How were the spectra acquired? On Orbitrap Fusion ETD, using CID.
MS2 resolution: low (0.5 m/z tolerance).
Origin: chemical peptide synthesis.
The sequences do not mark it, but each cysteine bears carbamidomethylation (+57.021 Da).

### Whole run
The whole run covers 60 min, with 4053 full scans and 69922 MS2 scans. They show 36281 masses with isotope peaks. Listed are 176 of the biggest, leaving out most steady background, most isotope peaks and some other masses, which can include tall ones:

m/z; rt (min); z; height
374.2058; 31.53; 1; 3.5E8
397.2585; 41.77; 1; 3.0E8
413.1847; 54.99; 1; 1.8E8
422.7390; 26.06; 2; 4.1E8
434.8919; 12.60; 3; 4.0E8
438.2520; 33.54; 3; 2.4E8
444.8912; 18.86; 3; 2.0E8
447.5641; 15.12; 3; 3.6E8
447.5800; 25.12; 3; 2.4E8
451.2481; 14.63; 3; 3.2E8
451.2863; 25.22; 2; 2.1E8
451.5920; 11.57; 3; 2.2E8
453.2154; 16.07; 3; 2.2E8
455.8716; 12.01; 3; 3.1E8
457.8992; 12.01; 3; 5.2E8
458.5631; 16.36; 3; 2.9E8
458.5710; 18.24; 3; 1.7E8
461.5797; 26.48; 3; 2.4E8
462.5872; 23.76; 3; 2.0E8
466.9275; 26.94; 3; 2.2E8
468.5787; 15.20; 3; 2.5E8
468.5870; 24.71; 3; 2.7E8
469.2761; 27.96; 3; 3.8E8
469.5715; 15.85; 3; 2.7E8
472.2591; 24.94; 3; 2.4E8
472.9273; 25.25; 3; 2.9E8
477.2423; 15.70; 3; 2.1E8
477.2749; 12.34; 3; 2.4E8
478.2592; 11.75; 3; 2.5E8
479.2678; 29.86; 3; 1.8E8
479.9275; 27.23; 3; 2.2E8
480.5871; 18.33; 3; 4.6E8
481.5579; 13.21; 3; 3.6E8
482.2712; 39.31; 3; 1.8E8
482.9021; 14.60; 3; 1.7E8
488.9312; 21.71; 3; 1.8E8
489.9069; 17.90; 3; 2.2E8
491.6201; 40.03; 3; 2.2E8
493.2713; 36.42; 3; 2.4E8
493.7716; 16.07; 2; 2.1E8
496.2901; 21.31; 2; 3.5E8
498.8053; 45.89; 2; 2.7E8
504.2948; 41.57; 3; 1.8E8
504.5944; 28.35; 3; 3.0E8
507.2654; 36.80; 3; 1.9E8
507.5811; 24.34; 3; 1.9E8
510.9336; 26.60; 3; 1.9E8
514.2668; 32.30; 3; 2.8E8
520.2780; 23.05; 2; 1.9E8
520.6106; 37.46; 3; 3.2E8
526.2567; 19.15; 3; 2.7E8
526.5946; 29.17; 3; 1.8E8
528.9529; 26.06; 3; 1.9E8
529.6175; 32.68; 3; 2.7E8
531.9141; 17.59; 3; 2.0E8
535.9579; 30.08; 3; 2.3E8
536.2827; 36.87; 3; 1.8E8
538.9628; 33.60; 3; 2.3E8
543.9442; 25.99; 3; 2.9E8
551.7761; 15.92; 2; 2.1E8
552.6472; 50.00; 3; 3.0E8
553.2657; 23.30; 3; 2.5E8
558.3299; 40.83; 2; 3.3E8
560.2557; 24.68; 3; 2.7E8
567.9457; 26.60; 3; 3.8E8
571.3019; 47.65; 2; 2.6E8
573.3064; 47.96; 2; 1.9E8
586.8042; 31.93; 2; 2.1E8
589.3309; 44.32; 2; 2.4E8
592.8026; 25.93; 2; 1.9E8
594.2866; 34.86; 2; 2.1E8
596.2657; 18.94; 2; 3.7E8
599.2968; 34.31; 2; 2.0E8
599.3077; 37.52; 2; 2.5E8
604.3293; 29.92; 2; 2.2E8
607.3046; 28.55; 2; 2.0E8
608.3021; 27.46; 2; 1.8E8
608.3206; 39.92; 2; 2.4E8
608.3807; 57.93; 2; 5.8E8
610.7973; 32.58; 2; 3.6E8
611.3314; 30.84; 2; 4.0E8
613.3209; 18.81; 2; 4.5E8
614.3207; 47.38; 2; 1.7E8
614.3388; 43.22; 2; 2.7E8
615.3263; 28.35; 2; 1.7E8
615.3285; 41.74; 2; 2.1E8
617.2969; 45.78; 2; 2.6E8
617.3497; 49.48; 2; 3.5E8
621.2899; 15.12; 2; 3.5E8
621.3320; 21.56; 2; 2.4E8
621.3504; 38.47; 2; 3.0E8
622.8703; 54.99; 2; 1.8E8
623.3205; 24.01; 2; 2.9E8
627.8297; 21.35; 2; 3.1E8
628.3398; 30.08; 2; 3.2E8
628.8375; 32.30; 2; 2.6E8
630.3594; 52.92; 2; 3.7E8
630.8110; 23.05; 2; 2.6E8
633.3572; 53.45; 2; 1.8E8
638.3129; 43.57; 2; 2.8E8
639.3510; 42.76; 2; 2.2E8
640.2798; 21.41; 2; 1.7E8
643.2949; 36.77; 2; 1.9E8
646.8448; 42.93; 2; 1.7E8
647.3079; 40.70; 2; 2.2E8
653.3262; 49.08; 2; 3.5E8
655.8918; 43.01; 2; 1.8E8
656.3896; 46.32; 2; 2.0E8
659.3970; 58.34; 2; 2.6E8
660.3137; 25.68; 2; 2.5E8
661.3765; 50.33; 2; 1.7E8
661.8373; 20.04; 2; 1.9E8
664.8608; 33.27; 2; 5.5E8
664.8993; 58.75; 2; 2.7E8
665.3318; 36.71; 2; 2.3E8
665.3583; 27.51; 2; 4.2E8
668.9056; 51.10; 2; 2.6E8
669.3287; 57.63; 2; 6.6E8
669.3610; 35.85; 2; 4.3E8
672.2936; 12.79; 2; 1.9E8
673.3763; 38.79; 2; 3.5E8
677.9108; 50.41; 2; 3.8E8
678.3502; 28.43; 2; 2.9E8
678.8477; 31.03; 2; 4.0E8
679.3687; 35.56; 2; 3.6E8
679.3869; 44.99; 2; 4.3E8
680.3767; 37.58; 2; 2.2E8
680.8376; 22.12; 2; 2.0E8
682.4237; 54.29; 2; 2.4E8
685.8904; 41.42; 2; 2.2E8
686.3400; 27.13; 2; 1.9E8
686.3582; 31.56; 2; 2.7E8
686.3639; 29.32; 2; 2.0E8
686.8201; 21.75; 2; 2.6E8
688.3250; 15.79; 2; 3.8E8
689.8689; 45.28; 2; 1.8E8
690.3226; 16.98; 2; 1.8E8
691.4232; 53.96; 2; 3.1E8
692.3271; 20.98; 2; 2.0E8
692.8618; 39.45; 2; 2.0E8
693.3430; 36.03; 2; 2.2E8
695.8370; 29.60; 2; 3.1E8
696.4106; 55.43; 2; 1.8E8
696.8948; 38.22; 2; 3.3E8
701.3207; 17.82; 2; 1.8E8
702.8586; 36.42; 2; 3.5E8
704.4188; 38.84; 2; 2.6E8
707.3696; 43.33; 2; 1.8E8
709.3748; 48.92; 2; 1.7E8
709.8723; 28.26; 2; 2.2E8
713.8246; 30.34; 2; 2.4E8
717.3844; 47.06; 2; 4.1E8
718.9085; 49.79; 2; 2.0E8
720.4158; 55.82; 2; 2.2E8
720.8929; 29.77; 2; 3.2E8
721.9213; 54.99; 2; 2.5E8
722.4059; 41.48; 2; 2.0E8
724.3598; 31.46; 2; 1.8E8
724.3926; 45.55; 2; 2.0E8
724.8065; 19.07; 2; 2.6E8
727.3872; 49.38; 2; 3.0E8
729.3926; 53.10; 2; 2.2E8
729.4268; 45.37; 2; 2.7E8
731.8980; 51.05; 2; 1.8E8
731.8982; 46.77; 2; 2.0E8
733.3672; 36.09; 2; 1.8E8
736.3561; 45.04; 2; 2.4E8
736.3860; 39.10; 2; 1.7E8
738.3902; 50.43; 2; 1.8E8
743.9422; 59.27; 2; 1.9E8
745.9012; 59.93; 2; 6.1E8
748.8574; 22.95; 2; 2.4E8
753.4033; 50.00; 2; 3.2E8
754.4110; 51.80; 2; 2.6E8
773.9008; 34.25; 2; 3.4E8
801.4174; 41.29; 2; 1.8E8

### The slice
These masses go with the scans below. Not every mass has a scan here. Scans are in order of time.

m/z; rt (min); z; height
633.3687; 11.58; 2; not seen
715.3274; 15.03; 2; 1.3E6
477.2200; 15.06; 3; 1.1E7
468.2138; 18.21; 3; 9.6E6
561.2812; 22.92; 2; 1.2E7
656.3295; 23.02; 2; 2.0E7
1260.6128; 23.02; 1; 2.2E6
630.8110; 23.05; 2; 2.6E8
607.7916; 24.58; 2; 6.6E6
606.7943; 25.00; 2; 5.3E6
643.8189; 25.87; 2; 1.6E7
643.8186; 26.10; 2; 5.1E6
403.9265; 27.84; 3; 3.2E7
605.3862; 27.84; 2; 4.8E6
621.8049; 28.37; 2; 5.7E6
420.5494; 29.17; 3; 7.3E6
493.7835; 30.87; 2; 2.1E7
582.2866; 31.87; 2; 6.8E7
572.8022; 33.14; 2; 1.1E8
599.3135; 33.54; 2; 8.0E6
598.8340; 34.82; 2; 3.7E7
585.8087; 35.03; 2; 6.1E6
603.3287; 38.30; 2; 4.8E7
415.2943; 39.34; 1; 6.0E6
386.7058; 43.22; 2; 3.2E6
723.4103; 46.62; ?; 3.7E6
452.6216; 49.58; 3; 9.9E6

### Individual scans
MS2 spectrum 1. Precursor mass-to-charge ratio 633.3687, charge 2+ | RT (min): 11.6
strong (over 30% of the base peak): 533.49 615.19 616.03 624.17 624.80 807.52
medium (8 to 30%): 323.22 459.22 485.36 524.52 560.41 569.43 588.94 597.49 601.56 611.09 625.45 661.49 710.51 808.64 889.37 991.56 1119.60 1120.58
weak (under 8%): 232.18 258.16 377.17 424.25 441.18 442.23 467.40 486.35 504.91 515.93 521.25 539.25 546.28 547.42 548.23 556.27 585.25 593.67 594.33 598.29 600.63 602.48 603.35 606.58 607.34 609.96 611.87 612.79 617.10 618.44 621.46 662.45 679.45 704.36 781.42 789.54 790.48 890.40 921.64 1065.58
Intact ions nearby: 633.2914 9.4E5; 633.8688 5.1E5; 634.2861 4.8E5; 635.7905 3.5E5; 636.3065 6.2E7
Rank 1: AEGSNPPKPLKK
Probability correct: 0.99
Annotation:
624.17 parent-H2O++
807.52 y7
533.49 y10++
808.64 y7 isotope
1119.60 b11
485.36 y4
560.41 b11++
524.52 y10-H2O++
710.51 y6
1120.58 b11 isotope
459.22 b5
588.94 y11-H2O++
991.56 b10
441.18 b5-H2O
789.54 y7-H2O
781.42 b8
486.35 y4 isotope
921.64 y8
504.91 y9++
539.25 b6-NH3
556.27 b6
1065.58 y10
467.40 y4-H2O

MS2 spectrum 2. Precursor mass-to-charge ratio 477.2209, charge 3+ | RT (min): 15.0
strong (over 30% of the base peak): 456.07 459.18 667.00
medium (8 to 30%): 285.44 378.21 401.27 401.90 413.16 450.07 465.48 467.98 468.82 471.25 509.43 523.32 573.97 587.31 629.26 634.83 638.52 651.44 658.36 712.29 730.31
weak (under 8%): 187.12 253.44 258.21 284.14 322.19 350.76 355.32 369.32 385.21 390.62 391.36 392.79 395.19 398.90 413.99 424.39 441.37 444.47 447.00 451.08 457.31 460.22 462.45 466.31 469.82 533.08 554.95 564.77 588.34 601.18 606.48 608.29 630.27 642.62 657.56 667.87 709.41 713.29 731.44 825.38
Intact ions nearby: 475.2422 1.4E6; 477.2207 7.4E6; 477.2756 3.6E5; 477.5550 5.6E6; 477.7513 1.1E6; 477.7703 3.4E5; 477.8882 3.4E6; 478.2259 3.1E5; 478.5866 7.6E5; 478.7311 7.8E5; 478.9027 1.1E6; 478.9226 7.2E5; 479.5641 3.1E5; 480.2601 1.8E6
Rank 1: PGEETDTIQHM[Oxidation]R
Probability correct: 0.99
Annotation:
667.00 y11++
459.18 y3
471.25 parent-H2O+++
401.27 y6++
587.31 y4
629.26 b6
638.52 y10++
730.31 b7
509.43 y8++
712.29 b7-H2O
573.97 y9++
413.16 b4
630.27 b6 isotope
588.34 y4 isotope
395.19 b4-H2O
460.22 y3 isotope
322.19 y2
284.14 b3
731.44 b7 isotope
713.29 b7-H2O isotope
825.38 b8-H2O

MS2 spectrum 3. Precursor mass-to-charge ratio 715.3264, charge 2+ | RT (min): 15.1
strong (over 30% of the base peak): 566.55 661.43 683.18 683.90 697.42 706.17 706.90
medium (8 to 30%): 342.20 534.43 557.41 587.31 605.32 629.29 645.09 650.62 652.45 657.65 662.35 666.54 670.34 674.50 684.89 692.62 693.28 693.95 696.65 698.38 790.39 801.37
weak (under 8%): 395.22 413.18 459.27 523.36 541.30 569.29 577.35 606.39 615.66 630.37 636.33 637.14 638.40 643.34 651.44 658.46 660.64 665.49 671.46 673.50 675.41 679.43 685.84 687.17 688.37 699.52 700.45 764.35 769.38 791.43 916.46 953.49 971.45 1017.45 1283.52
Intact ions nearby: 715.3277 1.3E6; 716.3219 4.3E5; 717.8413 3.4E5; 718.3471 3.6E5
Same neutral mass as scan 2, at another charge and at about the same time. The peaks in common include that scan's b4, b6, y3, y4 and y10++.
Rank 1: PGEETDTIQHM[Oxidation]R
Probability correct: 0.98
Annotation:
706.17 parent-H2O++
629.29 b6
587.31 y4
801.37 y6
630.37 b6 isotope
459.27 y3
395.22 b4-H2O
700.45 y5
1017.45 y8
413.18 b4
569.29 y4-H2O
638.40 y10++
916.46 y7
953.49 b9-H2O
971.45 b9

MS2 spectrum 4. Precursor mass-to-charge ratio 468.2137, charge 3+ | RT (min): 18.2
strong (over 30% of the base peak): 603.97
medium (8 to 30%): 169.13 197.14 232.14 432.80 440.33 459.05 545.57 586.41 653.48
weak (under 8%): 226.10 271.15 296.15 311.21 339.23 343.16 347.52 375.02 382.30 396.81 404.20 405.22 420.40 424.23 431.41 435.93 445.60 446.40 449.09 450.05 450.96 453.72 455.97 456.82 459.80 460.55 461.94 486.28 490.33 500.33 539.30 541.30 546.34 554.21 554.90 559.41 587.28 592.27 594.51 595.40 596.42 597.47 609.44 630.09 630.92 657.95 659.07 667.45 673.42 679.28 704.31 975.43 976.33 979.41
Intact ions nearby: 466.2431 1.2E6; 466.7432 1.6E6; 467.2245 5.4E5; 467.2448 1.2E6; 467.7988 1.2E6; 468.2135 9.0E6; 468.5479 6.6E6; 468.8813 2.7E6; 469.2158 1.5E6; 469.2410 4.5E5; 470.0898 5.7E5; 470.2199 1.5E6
Rank 1: PVVQDCYHGDGR
Probability correct: 0.99
Annotation:
603.97 y10++
653.48 y11++
586.41 b10++
232.14 y2
169.13 a2
545.57 y9-H2O++ or y9-NH3++
432.80 y7++
197.14 b2
490.33 y8++
404.20 y4
554.21 y9++
539.30 b5
541.30 y5
296.15 b3
424.23 b4
271.15 y5++
405.22 y4 isotope

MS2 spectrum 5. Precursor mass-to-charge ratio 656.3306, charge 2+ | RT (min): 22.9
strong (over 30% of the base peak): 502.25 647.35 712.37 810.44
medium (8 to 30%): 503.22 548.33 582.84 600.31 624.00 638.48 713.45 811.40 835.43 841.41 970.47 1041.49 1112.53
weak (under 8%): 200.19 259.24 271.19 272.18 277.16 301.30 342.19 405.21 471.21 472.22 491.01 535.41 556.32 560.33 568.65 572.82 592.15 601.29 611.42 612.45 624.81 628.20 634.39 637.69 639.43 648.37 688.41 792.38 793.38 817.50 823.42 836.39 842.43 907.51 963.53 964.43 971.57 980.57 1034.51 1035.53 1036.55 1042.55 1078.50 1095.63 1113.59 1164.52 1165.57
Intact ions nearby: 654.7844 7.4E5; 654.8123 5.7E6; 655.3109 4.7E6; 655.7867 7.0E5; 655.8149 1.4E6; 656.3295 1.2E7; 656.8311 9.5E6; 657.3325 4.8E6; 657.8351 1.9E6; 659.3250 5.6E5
Rank 1: AQAAEEPLPKEE
Probability correct: 0.99
Annotation:
502.25 y4
810.44 b8
647.35 parent-H2O++
712.37 y6
1112.53 y10
600.31 b6
582.84 b11++
811.40 b8 isotope
841.41 y7
503.22 y4 isotope
970.47 y8
1041.49 y9
713.45 y6 isotope
1035.53 b10
271.19 b3
793.38 b8-NH3
1113.59 y10 isotope
471.21 b5
907.51 b9
405.21 y3
823.42 y7-H2O
200.19 b2
1164.52 b11
971.57 y8 isotope
1036.55 b10 isotope
277.16 y2
601.29 b6 isotope
1042.55 y9 isotope
342.19 b4
792.38 b8-H2O
842.43 y7 isotope
1165.57 b11 isotope

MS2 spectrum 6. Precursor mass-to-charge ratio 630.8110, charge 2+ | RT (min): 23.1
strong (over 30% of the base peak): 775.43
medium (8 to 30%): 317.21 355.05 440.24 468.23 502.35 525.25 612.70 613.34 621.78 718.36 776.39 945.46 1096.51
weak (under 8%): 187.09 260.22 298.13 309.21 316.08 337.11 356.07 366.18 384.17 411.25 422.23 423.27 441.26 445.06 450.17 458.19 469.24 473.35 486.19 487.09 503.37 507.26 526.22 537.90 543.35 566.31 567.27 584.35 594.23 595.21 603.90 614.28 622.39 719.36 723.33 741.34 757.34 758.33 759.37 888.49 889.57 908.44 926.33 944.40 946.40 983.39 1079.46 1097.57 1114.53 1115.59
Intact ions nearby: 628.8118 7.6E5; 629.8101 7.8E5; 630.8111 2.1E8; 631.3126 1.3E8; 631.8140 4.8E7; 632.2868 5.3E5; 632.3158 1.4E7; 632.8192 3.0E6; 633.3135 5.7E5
Rank 1: EGEGLGSEGQGIK
Probability correct: 0.99
Annotation:
775.43 y8
776.39 y8 isotope
355.05 b4-H2O
468.23 b5-H2O
502.35 y5
718.36 y7
621.78 parent-H2O++
613.34 y6-H2O
945.46 y10
525.25 b6-H2O
1096.51 b12-H2O
317.21 y3
486.19 b5
888.49 y9
473.35 y10++
757.34 y8-H2O
537.90 y11++
458.19 a5
983.39 b11-H2O
719.36 y7 isotope
926.33 b10-H2O
946.40 y10 isotope
741.34 b8-H2O
298.13 b3-H2O
944.40 b10
316.08 b3
503.37 y5 isotope
469.24 b5-H2O isotope
889.57 y9 isotope
187.09 b2
260.22 y2
526.22 b6-H2O isotope
487.09 b5 isotope

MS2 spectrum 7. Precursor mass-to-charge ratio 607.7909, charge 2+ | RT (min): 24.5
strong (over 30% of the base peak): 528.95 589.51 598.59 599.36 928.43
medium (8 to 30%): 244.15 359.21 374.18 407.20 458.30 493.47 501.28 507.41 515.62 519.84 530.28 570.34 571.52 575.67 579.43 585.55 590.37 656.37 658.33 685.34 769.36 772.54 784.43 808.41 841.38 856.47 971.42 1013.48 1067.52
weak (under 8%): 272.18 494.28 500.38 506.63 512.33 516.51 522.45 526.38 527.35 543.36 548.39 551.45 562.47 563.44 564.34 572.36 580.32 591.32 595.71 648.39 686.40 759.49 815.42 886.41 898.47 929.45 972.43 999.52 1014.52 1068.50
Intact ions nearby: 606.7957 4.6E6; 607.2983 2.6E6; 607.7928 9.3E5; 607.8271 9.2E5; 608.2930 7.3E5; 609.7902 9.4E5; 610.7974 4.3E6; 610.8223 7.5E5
Rank 1: SAQSGVDYYPK
Probability correct: 0.99
Annotation:
598.59 parent-H2O++
528.95 y9++
928.43 y8
841.38 y7
971.42 b9
685.34 y5
407.20 y3
244.15 y2
530.28 b6
784.43 y6
570.34 y4
808.41 b8
374.18 b4
929.45 y8 isotope
512.33 b6-H2O
686.40 y5 isotope
972.43 b9 isotope
1068.50 b10

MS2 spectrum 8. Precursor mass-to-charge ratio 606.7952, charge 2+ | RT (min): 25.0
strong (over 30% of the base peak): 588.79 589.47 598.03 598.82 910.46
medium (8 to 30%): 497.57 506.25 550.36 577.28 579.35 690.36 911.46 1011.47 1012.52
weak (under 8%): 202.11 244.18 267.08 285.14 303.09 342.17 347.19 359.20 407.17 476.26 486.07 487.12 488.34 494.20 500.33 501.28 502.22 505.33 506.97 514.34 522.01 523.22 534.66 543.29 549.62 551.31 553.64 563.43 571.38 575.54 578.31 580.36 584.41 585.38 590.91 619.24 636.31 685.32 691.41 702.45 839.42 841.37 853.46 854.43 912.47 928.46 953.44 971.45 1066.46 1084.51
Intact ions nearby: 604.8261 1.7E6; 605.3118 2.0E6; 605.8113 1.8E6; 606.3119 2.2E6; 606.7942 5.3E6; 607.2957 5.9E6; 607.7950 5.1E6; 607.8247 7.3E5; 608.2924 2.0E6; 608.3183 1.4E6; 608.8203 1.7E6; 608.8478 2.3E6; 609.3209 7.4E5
Rank 1: NSTGYLTEAEK
Probability correct: 0.99
Annotation:
598.03 parent-H2O++
910.46 y8
1011.47 y9
911.46 y8 isotope
577.28 y5
1012.52 y9 isotope
690.36 y6
506.25 y9++ or b5-NH3
853.46 y7
578.31 y5 isotope
202.11 b2
476.26 y4
691.41 y6 isotope
523.22 b5
854.43 y7 isotope
619.24 b6-NH3
636.31 b6
1066.46 b10
285.14 b3-H2O
342.17 b4-H2O
347.19 y3
303.09 b3

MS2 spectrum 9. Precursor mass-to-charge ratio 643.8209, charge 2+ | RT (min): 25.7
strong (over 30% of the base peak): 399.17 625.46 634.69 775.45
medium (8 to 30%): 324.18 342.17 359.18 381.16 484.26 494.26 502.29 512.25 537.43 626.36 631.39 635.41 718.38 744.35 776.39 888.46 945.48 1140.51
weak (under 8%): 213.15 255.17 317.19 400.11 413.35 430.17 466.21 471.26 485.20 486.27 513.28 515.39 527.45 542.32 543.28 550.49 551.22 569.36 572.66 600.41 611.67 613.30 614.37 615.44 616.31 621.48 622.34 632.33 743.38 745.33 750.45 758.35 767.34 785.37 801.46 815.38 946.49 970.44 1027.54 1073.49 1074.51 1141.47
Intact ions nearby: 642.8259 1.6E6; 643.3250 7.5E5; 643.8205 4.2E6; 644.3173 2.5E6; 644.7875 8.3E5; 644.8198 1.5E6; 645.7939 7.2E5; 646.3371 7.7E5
Against scan 6, the neutral mass is about 26.02 Da heavier. Recurring here: scan 6's y3, y5, y7, y8, y9 and y10. Shifted by that mass: that scan's b2 to 213.15, b3 to 342.17, b5 to 512.25, b10 to 970.44.
Rank 1: [Delta:H(2)C(2)]-EGEGLGSEGQGIK
Probability correct: 0.80
Annotation:
775.45 y8
634.69 parent-H2O++
399.17 b4
512.25 b5
776.39 y8 isotope
945.48 y10
381.16 b4-H2O
1140.51 b12
494.26 b5-H2O
718.38 y7
502.29 y5
484.26 a5 or y5-H2O
324.18 b3-H2O
342.17 b3
888.46 y9
631.39 y6
317.19 y3
613.30 y6-H2O
970.44 b10
569.36 b6
946.49 y10 isotope
785.37 b8
551.22 b6-H2O
1141.47 b12 isotope
400.11 b4 isotope
213.15 b2
1027.54 b11
767.34 b8-H2O
758.35 y8-NH3
513.28 b5 isotope
1074.51 y11
632.33 y6 isotope

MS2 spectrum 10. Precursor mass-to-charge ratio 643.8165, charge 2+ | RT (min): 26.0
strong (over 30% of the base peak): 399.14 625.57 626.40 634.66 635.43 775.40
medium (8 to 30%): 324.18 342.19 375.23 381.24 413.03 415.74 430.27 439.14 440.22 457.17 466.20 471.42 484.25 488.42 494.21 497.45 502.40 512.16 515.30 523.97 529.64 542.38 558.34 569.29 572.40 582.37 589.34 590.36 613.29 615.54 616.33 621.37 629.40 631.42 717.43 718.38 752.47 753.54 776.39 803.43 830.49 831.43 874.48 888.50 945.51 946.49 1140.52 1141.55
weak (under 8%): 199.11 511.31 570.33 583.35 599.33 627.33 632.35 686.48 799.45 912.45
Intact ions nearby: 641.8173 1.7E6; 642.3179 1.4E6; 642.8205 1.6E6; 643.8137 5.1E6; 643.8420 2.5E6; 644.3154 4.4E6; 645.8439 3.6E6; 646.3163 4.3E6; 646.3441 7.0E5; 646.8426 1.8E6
Against scan 6, the neutral mass is about 26.01 Da heavier. Recurring here: scan 6's y5, y7, y8, y9 and y10. Moved by the same mass: that scan's b3 to 342.19, b5 to 512.16.
Rank 1: [Delta:H(2)C(2)]-EGEGLGSEGQGIK
Probability correct: 0.80
Annotation:
775.40 y8
634.66 parent-H2O++
399.14 b4
512.16 b5
945.51 y10
718.38 y7
1140.52 b12
776.39 y8 isotope
381.24 b4-H2O
342.19 b3
494.21 b5-H2O
484.25 a5 or y5-H2O
888.50 y9
502.40 y5
569.29 b6
613.29 y6-H2O
1141.55 b12 isotope
946.49 y10 isotope
631.42 y6
324.18 b3-H2O

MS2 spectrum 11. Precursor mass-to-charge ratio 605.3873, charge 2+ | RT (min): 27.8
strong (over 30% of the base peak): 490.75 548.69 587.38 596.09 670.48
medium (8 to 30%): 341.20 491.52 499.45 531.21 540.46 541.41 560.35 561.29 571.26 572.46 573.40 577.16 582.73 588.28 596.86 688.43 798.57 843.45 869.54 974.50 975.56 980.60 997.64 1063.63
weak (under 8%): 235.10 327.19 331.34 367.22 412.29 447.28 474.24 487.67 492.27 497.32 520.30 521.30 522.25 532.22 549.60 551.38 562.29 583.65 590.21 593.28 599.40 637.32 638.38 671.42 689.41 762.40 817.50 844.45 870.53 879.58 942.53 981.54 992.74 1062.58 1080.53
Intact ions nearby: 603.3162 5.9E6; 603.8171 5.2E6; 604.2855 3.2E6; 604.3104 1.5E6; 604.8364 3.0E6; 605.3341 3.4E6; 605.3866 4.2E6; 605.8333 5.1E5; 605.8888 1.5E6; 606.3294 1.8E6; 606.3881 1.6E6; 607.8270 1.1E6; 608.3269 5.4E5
Rank 1: IVQAKPLEIAK
Probability correct: 0.99
Annotation:
596.09 parent-H2O++
670.48 y6
548.69 y10++
869.54 y8
499.45 y9++
798.57 y7
980.60 y9-NH3
1063.63 b10
997.64 y9
573.40 y5
341.20 b3
540.46 b5
992.74 b9
671.42 y6 isotope
981.54 y9-NH3 isotope
412.29 b4
879.58 b8
331.34 y3
637.32 b6
870.53 y8 isotope

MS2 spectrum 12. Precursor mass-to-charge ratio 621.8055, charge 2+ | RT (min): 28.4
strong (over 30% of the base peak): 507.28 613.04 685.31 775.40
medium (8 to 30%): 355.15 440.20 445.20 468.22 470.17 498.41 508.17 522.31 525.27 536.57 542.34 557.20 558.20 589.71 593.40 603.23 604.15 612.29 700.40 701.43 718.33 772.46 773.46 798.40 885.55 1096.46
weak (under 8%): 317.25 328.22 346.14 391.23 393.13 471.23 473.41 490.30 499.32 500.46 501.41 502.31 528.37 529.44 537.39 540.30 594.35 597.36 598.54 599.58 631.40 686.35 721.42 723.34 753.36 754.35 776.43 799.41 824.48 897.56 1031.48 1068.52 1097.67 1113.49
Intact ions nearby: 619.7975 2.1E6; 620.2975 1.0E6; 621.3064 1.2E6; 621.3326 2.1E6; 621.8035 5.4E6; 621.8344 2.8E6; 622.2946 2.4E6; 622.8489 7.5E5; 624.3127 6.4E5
Compared with scan 6, this peptide measures about 18.01 Da lighter. Shared peaks include scan 6's y3, y5, y7, y8 and y10++. Moved by the same mass: scan 6's b5 to 468.22.
Rank 1: EGE[Dehydrated]GLGSEGQGIK
Probability correct: 0.70
Next best: E[Dehydrated]GEGLGSEGQGIK 0.15
Localization is not certain.
Annotation for the first candidate:
613.04 parent-H2O++
507.28 b6-H2O
775.40 y8
798.40 b9
1096.46 b12
612.29 b7
445.20 y4
468.22 b5
700.40 y7-H2O
508.17 b6-H2O isotope
525.27 b6
355.15 b4
440.20 a5
557.20 y12++
718.33 y7
631.40 y6
502.31 y5
799.41 b9 isotope
473.41 y10++
776.43 y8 isotope
723.34 b8-H2O
317.25 y3
1113.49 y12
1068.52 a12

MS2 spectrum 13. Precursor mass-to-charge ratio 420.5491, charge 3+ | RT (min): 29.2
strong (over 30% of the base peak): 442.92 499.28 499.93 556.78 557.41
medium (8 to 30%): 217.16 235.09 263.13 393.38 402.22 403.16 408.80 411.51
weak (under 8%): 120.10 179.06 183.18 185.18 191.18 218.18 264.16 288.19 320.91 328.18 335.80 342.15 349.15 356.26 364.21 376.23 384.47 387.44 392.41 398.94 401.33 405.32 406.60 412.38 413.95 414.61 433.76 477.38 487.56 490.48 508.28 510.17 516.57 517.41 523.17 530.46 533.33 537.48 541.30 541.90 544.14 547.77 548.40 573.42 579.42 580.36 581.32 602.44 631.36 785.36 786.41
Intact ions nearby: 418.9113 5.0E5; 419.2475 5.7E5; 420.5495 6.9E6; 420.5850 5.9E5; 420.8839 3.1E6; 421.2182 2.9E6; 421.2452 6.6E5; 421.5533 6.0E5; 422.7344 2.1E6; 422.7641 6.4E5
Rank 1: FDIVDHGEVTK
Probability correct: 0.99
Annotation:
499.28 y9++
556.78 y10++
442.92 y8++
557.41 b10++
263.13 b2
393.38 y7++
235.09 a2
376.23 b3
533.33 y5
785.36 y7
786.41 y7 isotope

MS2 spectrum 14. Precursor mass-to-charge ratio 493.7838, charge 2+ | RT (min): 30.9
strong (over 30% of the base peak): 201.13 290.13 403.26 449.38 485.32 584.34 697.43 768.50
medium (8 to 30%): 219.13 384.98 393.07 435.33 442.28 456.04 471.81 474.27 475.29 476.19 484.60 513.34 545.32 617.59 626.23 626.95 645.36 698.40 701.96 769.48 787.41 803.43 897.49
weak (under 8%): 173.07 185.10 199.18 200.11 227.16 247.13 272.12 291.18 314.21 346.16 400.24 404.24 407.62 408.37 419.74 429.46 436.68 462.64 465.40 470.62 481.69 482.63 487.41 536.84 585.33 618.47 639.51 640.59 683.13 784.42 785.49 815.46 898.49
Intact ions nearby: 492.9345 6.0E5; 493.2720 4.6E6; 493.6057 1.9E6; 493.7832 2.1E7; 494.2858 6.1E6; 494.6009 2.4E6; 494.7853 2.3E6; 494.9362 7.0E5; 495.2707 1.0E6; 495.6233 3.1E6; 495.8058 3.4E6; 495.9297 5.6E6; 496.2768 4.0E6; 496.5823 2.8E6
Rank 1: AKLEAAIAEA
Probability correct: 0.99
Annotation:
449.38 b9++ or y9-H2O++
697.43 b7
584.34 b6
290.13 y3
201.13 y2-H2O
768.50 b8
403.26 y4
484.60 parent-H2O++
698.40 b7 isotope
897.49 b9
442.28 b4
769.48 b8 isotope
545.32 y6
787.41 y8
513.34 b5
219.13 y2
384.98 b8++
474.27 y5
585.33 b6 isotope
200.11 b2
272.12 y3-H2O
404.24 y4 isotope

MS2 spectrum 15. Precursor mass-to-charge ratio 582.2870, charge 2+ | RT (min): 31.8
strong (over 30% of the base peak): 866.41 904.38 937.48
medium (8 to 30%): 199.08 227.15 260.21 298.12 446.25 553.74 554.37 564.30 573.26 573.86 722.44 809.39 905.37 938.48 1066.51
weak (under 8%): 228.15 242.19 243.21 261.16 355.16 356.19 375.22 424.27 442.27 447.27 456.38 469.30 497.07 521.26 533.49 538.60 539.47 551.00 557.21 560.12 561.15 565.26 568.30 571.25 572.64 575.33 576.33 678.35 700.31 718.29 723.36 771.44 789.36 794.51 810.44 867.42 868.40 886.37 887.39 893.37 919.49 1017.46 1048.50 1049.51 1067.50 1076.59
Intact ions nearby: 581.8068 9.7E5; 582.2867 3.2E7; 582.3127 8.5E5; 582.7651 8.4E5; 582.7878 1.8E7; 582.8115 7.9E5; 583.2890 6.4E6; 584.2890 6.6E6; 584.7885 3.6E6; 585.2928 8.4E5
Rank 1: PEAGSFEADLK
Probability correct: 0.99
Annotation:
937.48 y9
904.38 b9
866.41 y8
260.21 y2
227.15 b2
938.48 y9 isotope
573.26 parent-H2O++
1066.51 y10
199.08 a2
905.37 b9 isotope
722.44 y6
298.12 b3
809.39 y7
446.25 y4
867.42 y8 isotope
575.33 y5
718.29 b7
886.37 b9-H2O
1067.50 y10 isotope
242.19 y2-H2O
1017.46 b10
919.49 y9-H2O
375.22 y3
571.25 b6-H2O
723.36 y6 isotope
442.27 b5
355.16 b4
789.36 b8
424.27 b5-H2O
700.31 b7-H2O
1048.50 y10-H2O
447.27 y4 isotope
810.44 y7 isotope
887.39 b9-H2O isotope
576.33 y5 isotope

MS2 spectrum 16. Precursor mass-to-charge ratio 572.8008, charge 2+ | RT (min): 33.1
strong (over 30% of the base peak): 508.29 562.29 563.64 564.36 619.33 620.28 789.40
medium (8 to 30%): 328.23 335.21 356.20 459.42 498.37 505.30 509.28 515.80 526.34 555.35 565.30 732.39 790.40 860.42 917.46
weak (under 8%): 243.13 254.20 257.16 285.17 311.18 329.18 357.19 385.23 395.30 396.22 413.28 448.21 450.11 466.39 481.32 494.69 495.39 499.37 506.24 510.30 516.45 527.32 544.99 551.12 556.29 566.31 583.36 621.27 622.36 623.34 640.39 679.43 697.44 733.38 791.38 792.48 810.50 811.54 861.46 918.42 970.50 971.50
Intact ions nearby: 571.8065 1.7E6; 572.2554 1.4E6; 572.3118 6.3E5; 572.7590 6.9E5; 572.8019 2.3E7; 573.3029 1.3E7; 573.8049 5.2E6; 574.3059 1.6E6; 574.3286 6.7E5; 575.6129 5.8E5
Rank 1: GGIGAGLGGGLCR
Probability correct: 0.99
Annotation:
619.33 y6
789.40 y8
508.29 b7-H2O
563.64 parent-H2O++
620.28 y6 isotope
562.29 y5
459.42 y10++
790.40 y8 isotope
526.34 b7
328.23 a5
356.20 b5
732.39 y7
509.28 b7-H2O isotope
917.46 y10
505.30 y4
335.21 y2
555.35 a8
860.42 y9
515.80 y11++
918.42 y10 isotope
733.38 y7 isotope
622.36 b9-H2O
527.32 b7 isotope
413.28 b6
861.46 y9 isotope
385.23 a6
506.24 y4 isotope
810.50 b11
970.50 b12
640.39 b9
448.21 y3
583.36 b8
285.17 b4
357.19 b5 isotope
971.50 b12 isotope
697.44 b10
623.34 b9-H2O isotope
257.16 a4
679.43 b10-H2O
811.54 b11 isotope

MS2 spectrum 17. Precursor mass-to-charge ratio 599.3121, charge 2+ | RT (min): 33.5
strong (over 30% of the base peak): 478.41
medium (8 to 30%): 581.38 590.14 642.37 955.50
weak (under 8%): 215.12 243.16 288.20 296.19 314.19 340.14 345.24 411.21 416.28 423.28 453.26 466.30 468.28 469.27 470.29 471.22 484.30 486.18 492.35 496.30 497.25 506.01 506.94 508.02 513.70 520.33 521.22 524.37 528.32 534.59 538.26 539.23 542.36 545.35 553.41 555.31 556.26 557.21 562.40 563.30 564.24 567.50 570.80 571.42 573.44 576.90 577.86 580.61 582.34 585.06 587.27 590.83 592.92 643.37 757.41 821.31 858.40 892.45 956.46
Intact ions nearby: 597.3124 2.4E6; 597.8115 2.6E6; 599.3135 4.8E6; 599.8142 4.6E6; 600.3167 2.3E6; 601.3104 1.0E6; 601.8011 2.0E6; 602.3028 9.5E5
Rank 1: ELPTDPEGALR
Probability correct: 0.99
Annotation:
478.41 y9++
590.14 parent-H2O++
642.37 y6
955.50 y9
538.26 b5-H2O
643.37 y6 isotope
556.26 b5
757.41 y7
956.46 y9 isotope
469.27 y9-H2O++
243.16 b2
288.20 y2
539.23 b5-H2O isotope

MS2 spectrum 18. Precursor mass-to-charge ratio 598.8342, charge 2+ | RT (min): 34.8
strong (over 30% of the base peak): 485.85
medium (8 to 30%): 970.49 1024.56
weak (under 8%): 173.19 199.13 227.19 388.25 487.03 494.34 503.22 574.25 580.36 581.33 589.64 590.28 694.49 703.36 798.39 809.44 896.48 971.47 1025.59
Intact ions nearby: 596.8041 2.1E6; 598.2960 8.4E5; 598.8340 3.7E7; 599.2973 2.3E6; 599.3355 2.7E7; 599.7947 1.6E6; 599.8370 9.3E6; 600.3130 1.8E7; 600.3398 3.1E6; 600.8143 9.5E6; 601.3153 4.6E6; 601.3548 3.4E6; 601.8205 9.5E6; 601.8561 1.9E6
Rank 1: LLPGLEADSKPG
Probability correct: 0.99
Annotation:
485.85 y10++
1024.56 b10
970.49 y10
1025.59 b10 isotope
589.64 parent-H2O++
703.36 y7
971.47 y10 isotope
227.19 b2
173.19 y2
494.34 b5
896.48 b9
388.25 y4
798.39 y8-H2O
809.44 b8
503.22 y5
694.49 b7

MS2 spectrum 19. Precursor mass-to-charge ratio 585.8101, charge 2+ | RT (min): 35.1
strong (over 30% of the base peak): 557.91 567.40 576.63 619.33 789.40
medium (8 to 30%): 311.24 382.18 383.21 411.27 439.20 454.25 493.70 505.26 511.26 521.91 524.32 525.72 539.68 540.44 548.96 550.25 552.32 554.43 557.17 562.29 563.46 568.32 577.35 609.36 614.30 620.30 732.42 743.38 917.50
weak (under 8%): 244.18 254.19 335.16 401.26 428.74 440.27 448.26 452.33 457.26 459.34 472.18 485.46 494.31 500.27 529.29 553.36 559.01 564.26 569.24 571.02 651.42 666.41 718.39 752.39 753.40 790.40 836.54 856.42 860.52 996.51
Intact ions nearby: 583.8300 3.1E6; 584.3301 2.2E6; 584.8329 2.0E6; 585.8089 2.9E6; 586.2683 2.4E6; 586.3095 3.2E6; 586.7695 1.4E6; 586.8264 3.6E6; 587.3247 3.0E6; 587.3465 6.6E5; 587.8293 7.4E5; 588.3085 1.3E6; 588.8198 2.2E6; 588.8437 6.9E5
Against scan 16, this peptide measures about 26.02 Da heavier. Recurring here: scan 16's y4, y5, y6, y7, y8, y9, y10 and y10++. Shifted by that mass: that scan's b4 to 311.24, b5 to 382.18, b6 to 439.20, b7 to 552.32, b8 to 609.36.
Rank 1: [Delta:H(2)C(2)]-GGIGAGLGGGLCR
Probability correct: 0.90
Annotation:
576.63 parent-H2O++
619.33 y6
789.40 y8
552.32 b7
439.20 b6
562.29 y5
311.24 b4
609.36 b8
917.50 y10
620.30 y6 isotope
505.26 y4
732.42 y7
382.18 b5
411.27 a6
524.32 a7
553.36 b7 isotope
335.16 y2
666.41 b9
860.52 y9
996.51 b12
790.40 y8 isotope
836.54 b11
440.27 b6 isotope
459.34 y10++
254.19 b3
448.26 y3

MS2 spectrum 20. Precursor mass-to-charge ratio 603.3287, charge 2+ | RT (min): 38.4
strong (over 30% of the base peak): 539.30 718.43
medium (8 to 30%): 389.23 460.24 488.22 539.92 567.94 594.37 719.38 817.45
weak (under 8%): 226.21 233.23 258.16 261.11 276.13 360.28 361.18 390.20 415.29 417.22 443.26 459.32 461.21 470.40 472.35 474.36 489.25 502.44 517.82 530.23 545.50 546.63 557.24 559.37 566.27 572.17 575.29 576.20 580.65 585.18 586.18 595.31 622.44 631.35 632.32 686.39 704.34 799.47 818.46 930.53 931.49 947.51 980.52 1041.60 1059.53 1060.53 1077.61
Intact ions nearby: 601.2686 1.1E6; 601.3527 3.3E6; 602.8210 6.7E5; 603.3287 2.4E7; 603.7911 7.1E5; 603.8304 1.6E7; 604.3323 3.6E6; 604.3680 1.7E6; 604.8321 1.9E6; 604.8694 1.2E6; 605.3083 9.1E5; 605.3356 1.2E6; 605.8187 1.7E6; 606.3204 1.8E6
Rank 1: PQYVSEILEK
Probability correct: 0.99
Annotation:
718.43 y6
488.22 b4
817.45 y7 or b7
594.37 parent-H2O++
389.23 y3 or b3
460.24 a4
719.38 y6 isotope
361.18 a3
631.35 y5
1059.53 b9
930.53 b8
980.52 y8
502.44 y4
489.25 b4 isotope
575.29 b5
276.13 y2
704.34 b6
931.49 b8 isotope
1060.53 b9 isotope
632.32 y5 isotope
576.20 b5 isotope

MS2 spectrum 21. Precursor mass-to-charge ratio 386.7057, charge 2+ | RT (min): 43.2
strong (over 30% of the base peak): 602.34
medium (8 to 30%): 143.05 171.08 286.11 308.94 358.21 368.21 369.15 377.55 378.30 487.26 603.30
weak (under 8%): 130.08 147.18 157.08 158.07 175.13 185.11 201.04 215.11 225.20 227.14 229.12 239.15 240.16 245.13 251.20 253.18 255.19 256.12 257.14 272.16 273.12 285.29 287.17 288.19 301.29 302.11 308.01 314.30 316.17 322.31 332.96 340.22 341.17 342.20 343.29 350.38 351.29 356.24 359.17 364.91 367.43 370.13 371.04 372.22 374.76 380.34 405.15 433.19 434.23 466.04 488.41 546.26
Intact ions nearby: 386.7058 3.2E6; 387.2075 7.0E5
Rank 1: GLDFLHA
Probability correct: 0.99
Annotation:
602.34 y5
143.05 a2
171.08 b2
377.55 parent-H2O++
603.30 y5 isotope
487.26 y4
286.11 b3
358.21 y6++
340.22 y3
227.14 y2
433.19 b4
546.26 b5
488.41 y4 isotope
434.23 b4 isotope

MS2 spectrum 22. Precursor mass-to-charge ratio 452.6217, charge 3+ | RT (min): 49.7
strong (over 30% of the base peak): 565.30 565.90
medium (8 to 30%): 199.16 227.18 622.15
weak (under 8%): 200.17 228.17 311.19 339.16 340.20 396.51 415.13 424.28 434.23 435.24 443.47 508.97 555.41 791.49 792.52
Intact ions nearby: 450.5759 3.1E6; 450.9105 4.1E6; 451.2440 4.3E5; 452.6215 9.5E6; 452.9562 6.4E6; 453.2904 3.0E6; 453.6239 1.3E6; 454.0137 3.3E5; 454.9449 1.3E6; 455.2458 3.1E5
Rank 1: LLLD[Dehydrated]GAPLIAIHK
Probability correct: 0.30
Annotation:
565.30 b6 or y11++
199.16 a2 or y3++
227.18 b2
622.15 y12++
508.97 y10++
791.49 y7
792.52 y7 isotope
415.13 y12+++

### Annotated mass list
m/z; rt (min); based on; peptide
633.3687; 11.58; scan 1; AEGSNPPKPLKK
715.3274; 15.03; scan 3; PGEETDTIQHM[Oxidation]R
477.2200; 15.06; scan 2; PGEETDTIQHM[Oxidation]R
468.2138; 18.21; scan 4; PVVQDCYHGDGR
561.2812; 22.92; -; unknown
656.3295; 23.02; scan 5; AQAAEEPLPKEE
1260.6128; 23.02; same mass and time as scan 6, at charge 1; EGEGLGSEGQGIK
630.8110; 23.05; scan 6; EGEGLGSEGQGIK
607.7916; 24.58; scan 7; SAQSGVDYYPK
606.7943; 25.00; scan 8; NSTGYLTEAEK
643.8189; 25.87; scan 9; [Delta:H(2)C(2)]-EGEGLGSEGQGIK (uncertain)
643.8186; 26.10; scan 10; [Delta:H(2)C(2)]-EGEGLGSEGQGIK (uncertain)
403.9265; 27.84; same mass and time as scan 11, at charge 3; IVQAKPLEIAK
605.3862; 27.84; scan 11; IVQAKPLEIAK
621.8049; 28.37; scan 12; EGE[Dehydrated]GLGSEGQGIK (site uncertain)
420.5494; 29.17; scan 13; FDIVDHGEVTK
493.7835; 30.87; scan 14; AKLEAAIAEA
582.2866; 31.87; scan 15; PEAGSFEADLK
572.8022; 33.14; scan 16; GGIGAGLGGGLCR
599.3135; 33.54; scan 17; ELPTDPEGALR
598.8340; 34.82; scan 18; LLPGLEADSKPG
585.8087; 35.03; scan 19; [Delta:H(2)C(2)]-GGIGAGLGGGLCR
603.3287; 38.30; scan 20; PQYVSEILEK
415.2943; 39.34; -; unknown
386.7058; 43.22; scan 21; GLDFLHA
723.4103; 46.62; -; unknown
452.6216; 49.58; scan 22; LLLD[Dehydrated]GAPLIAIHK (only a guess)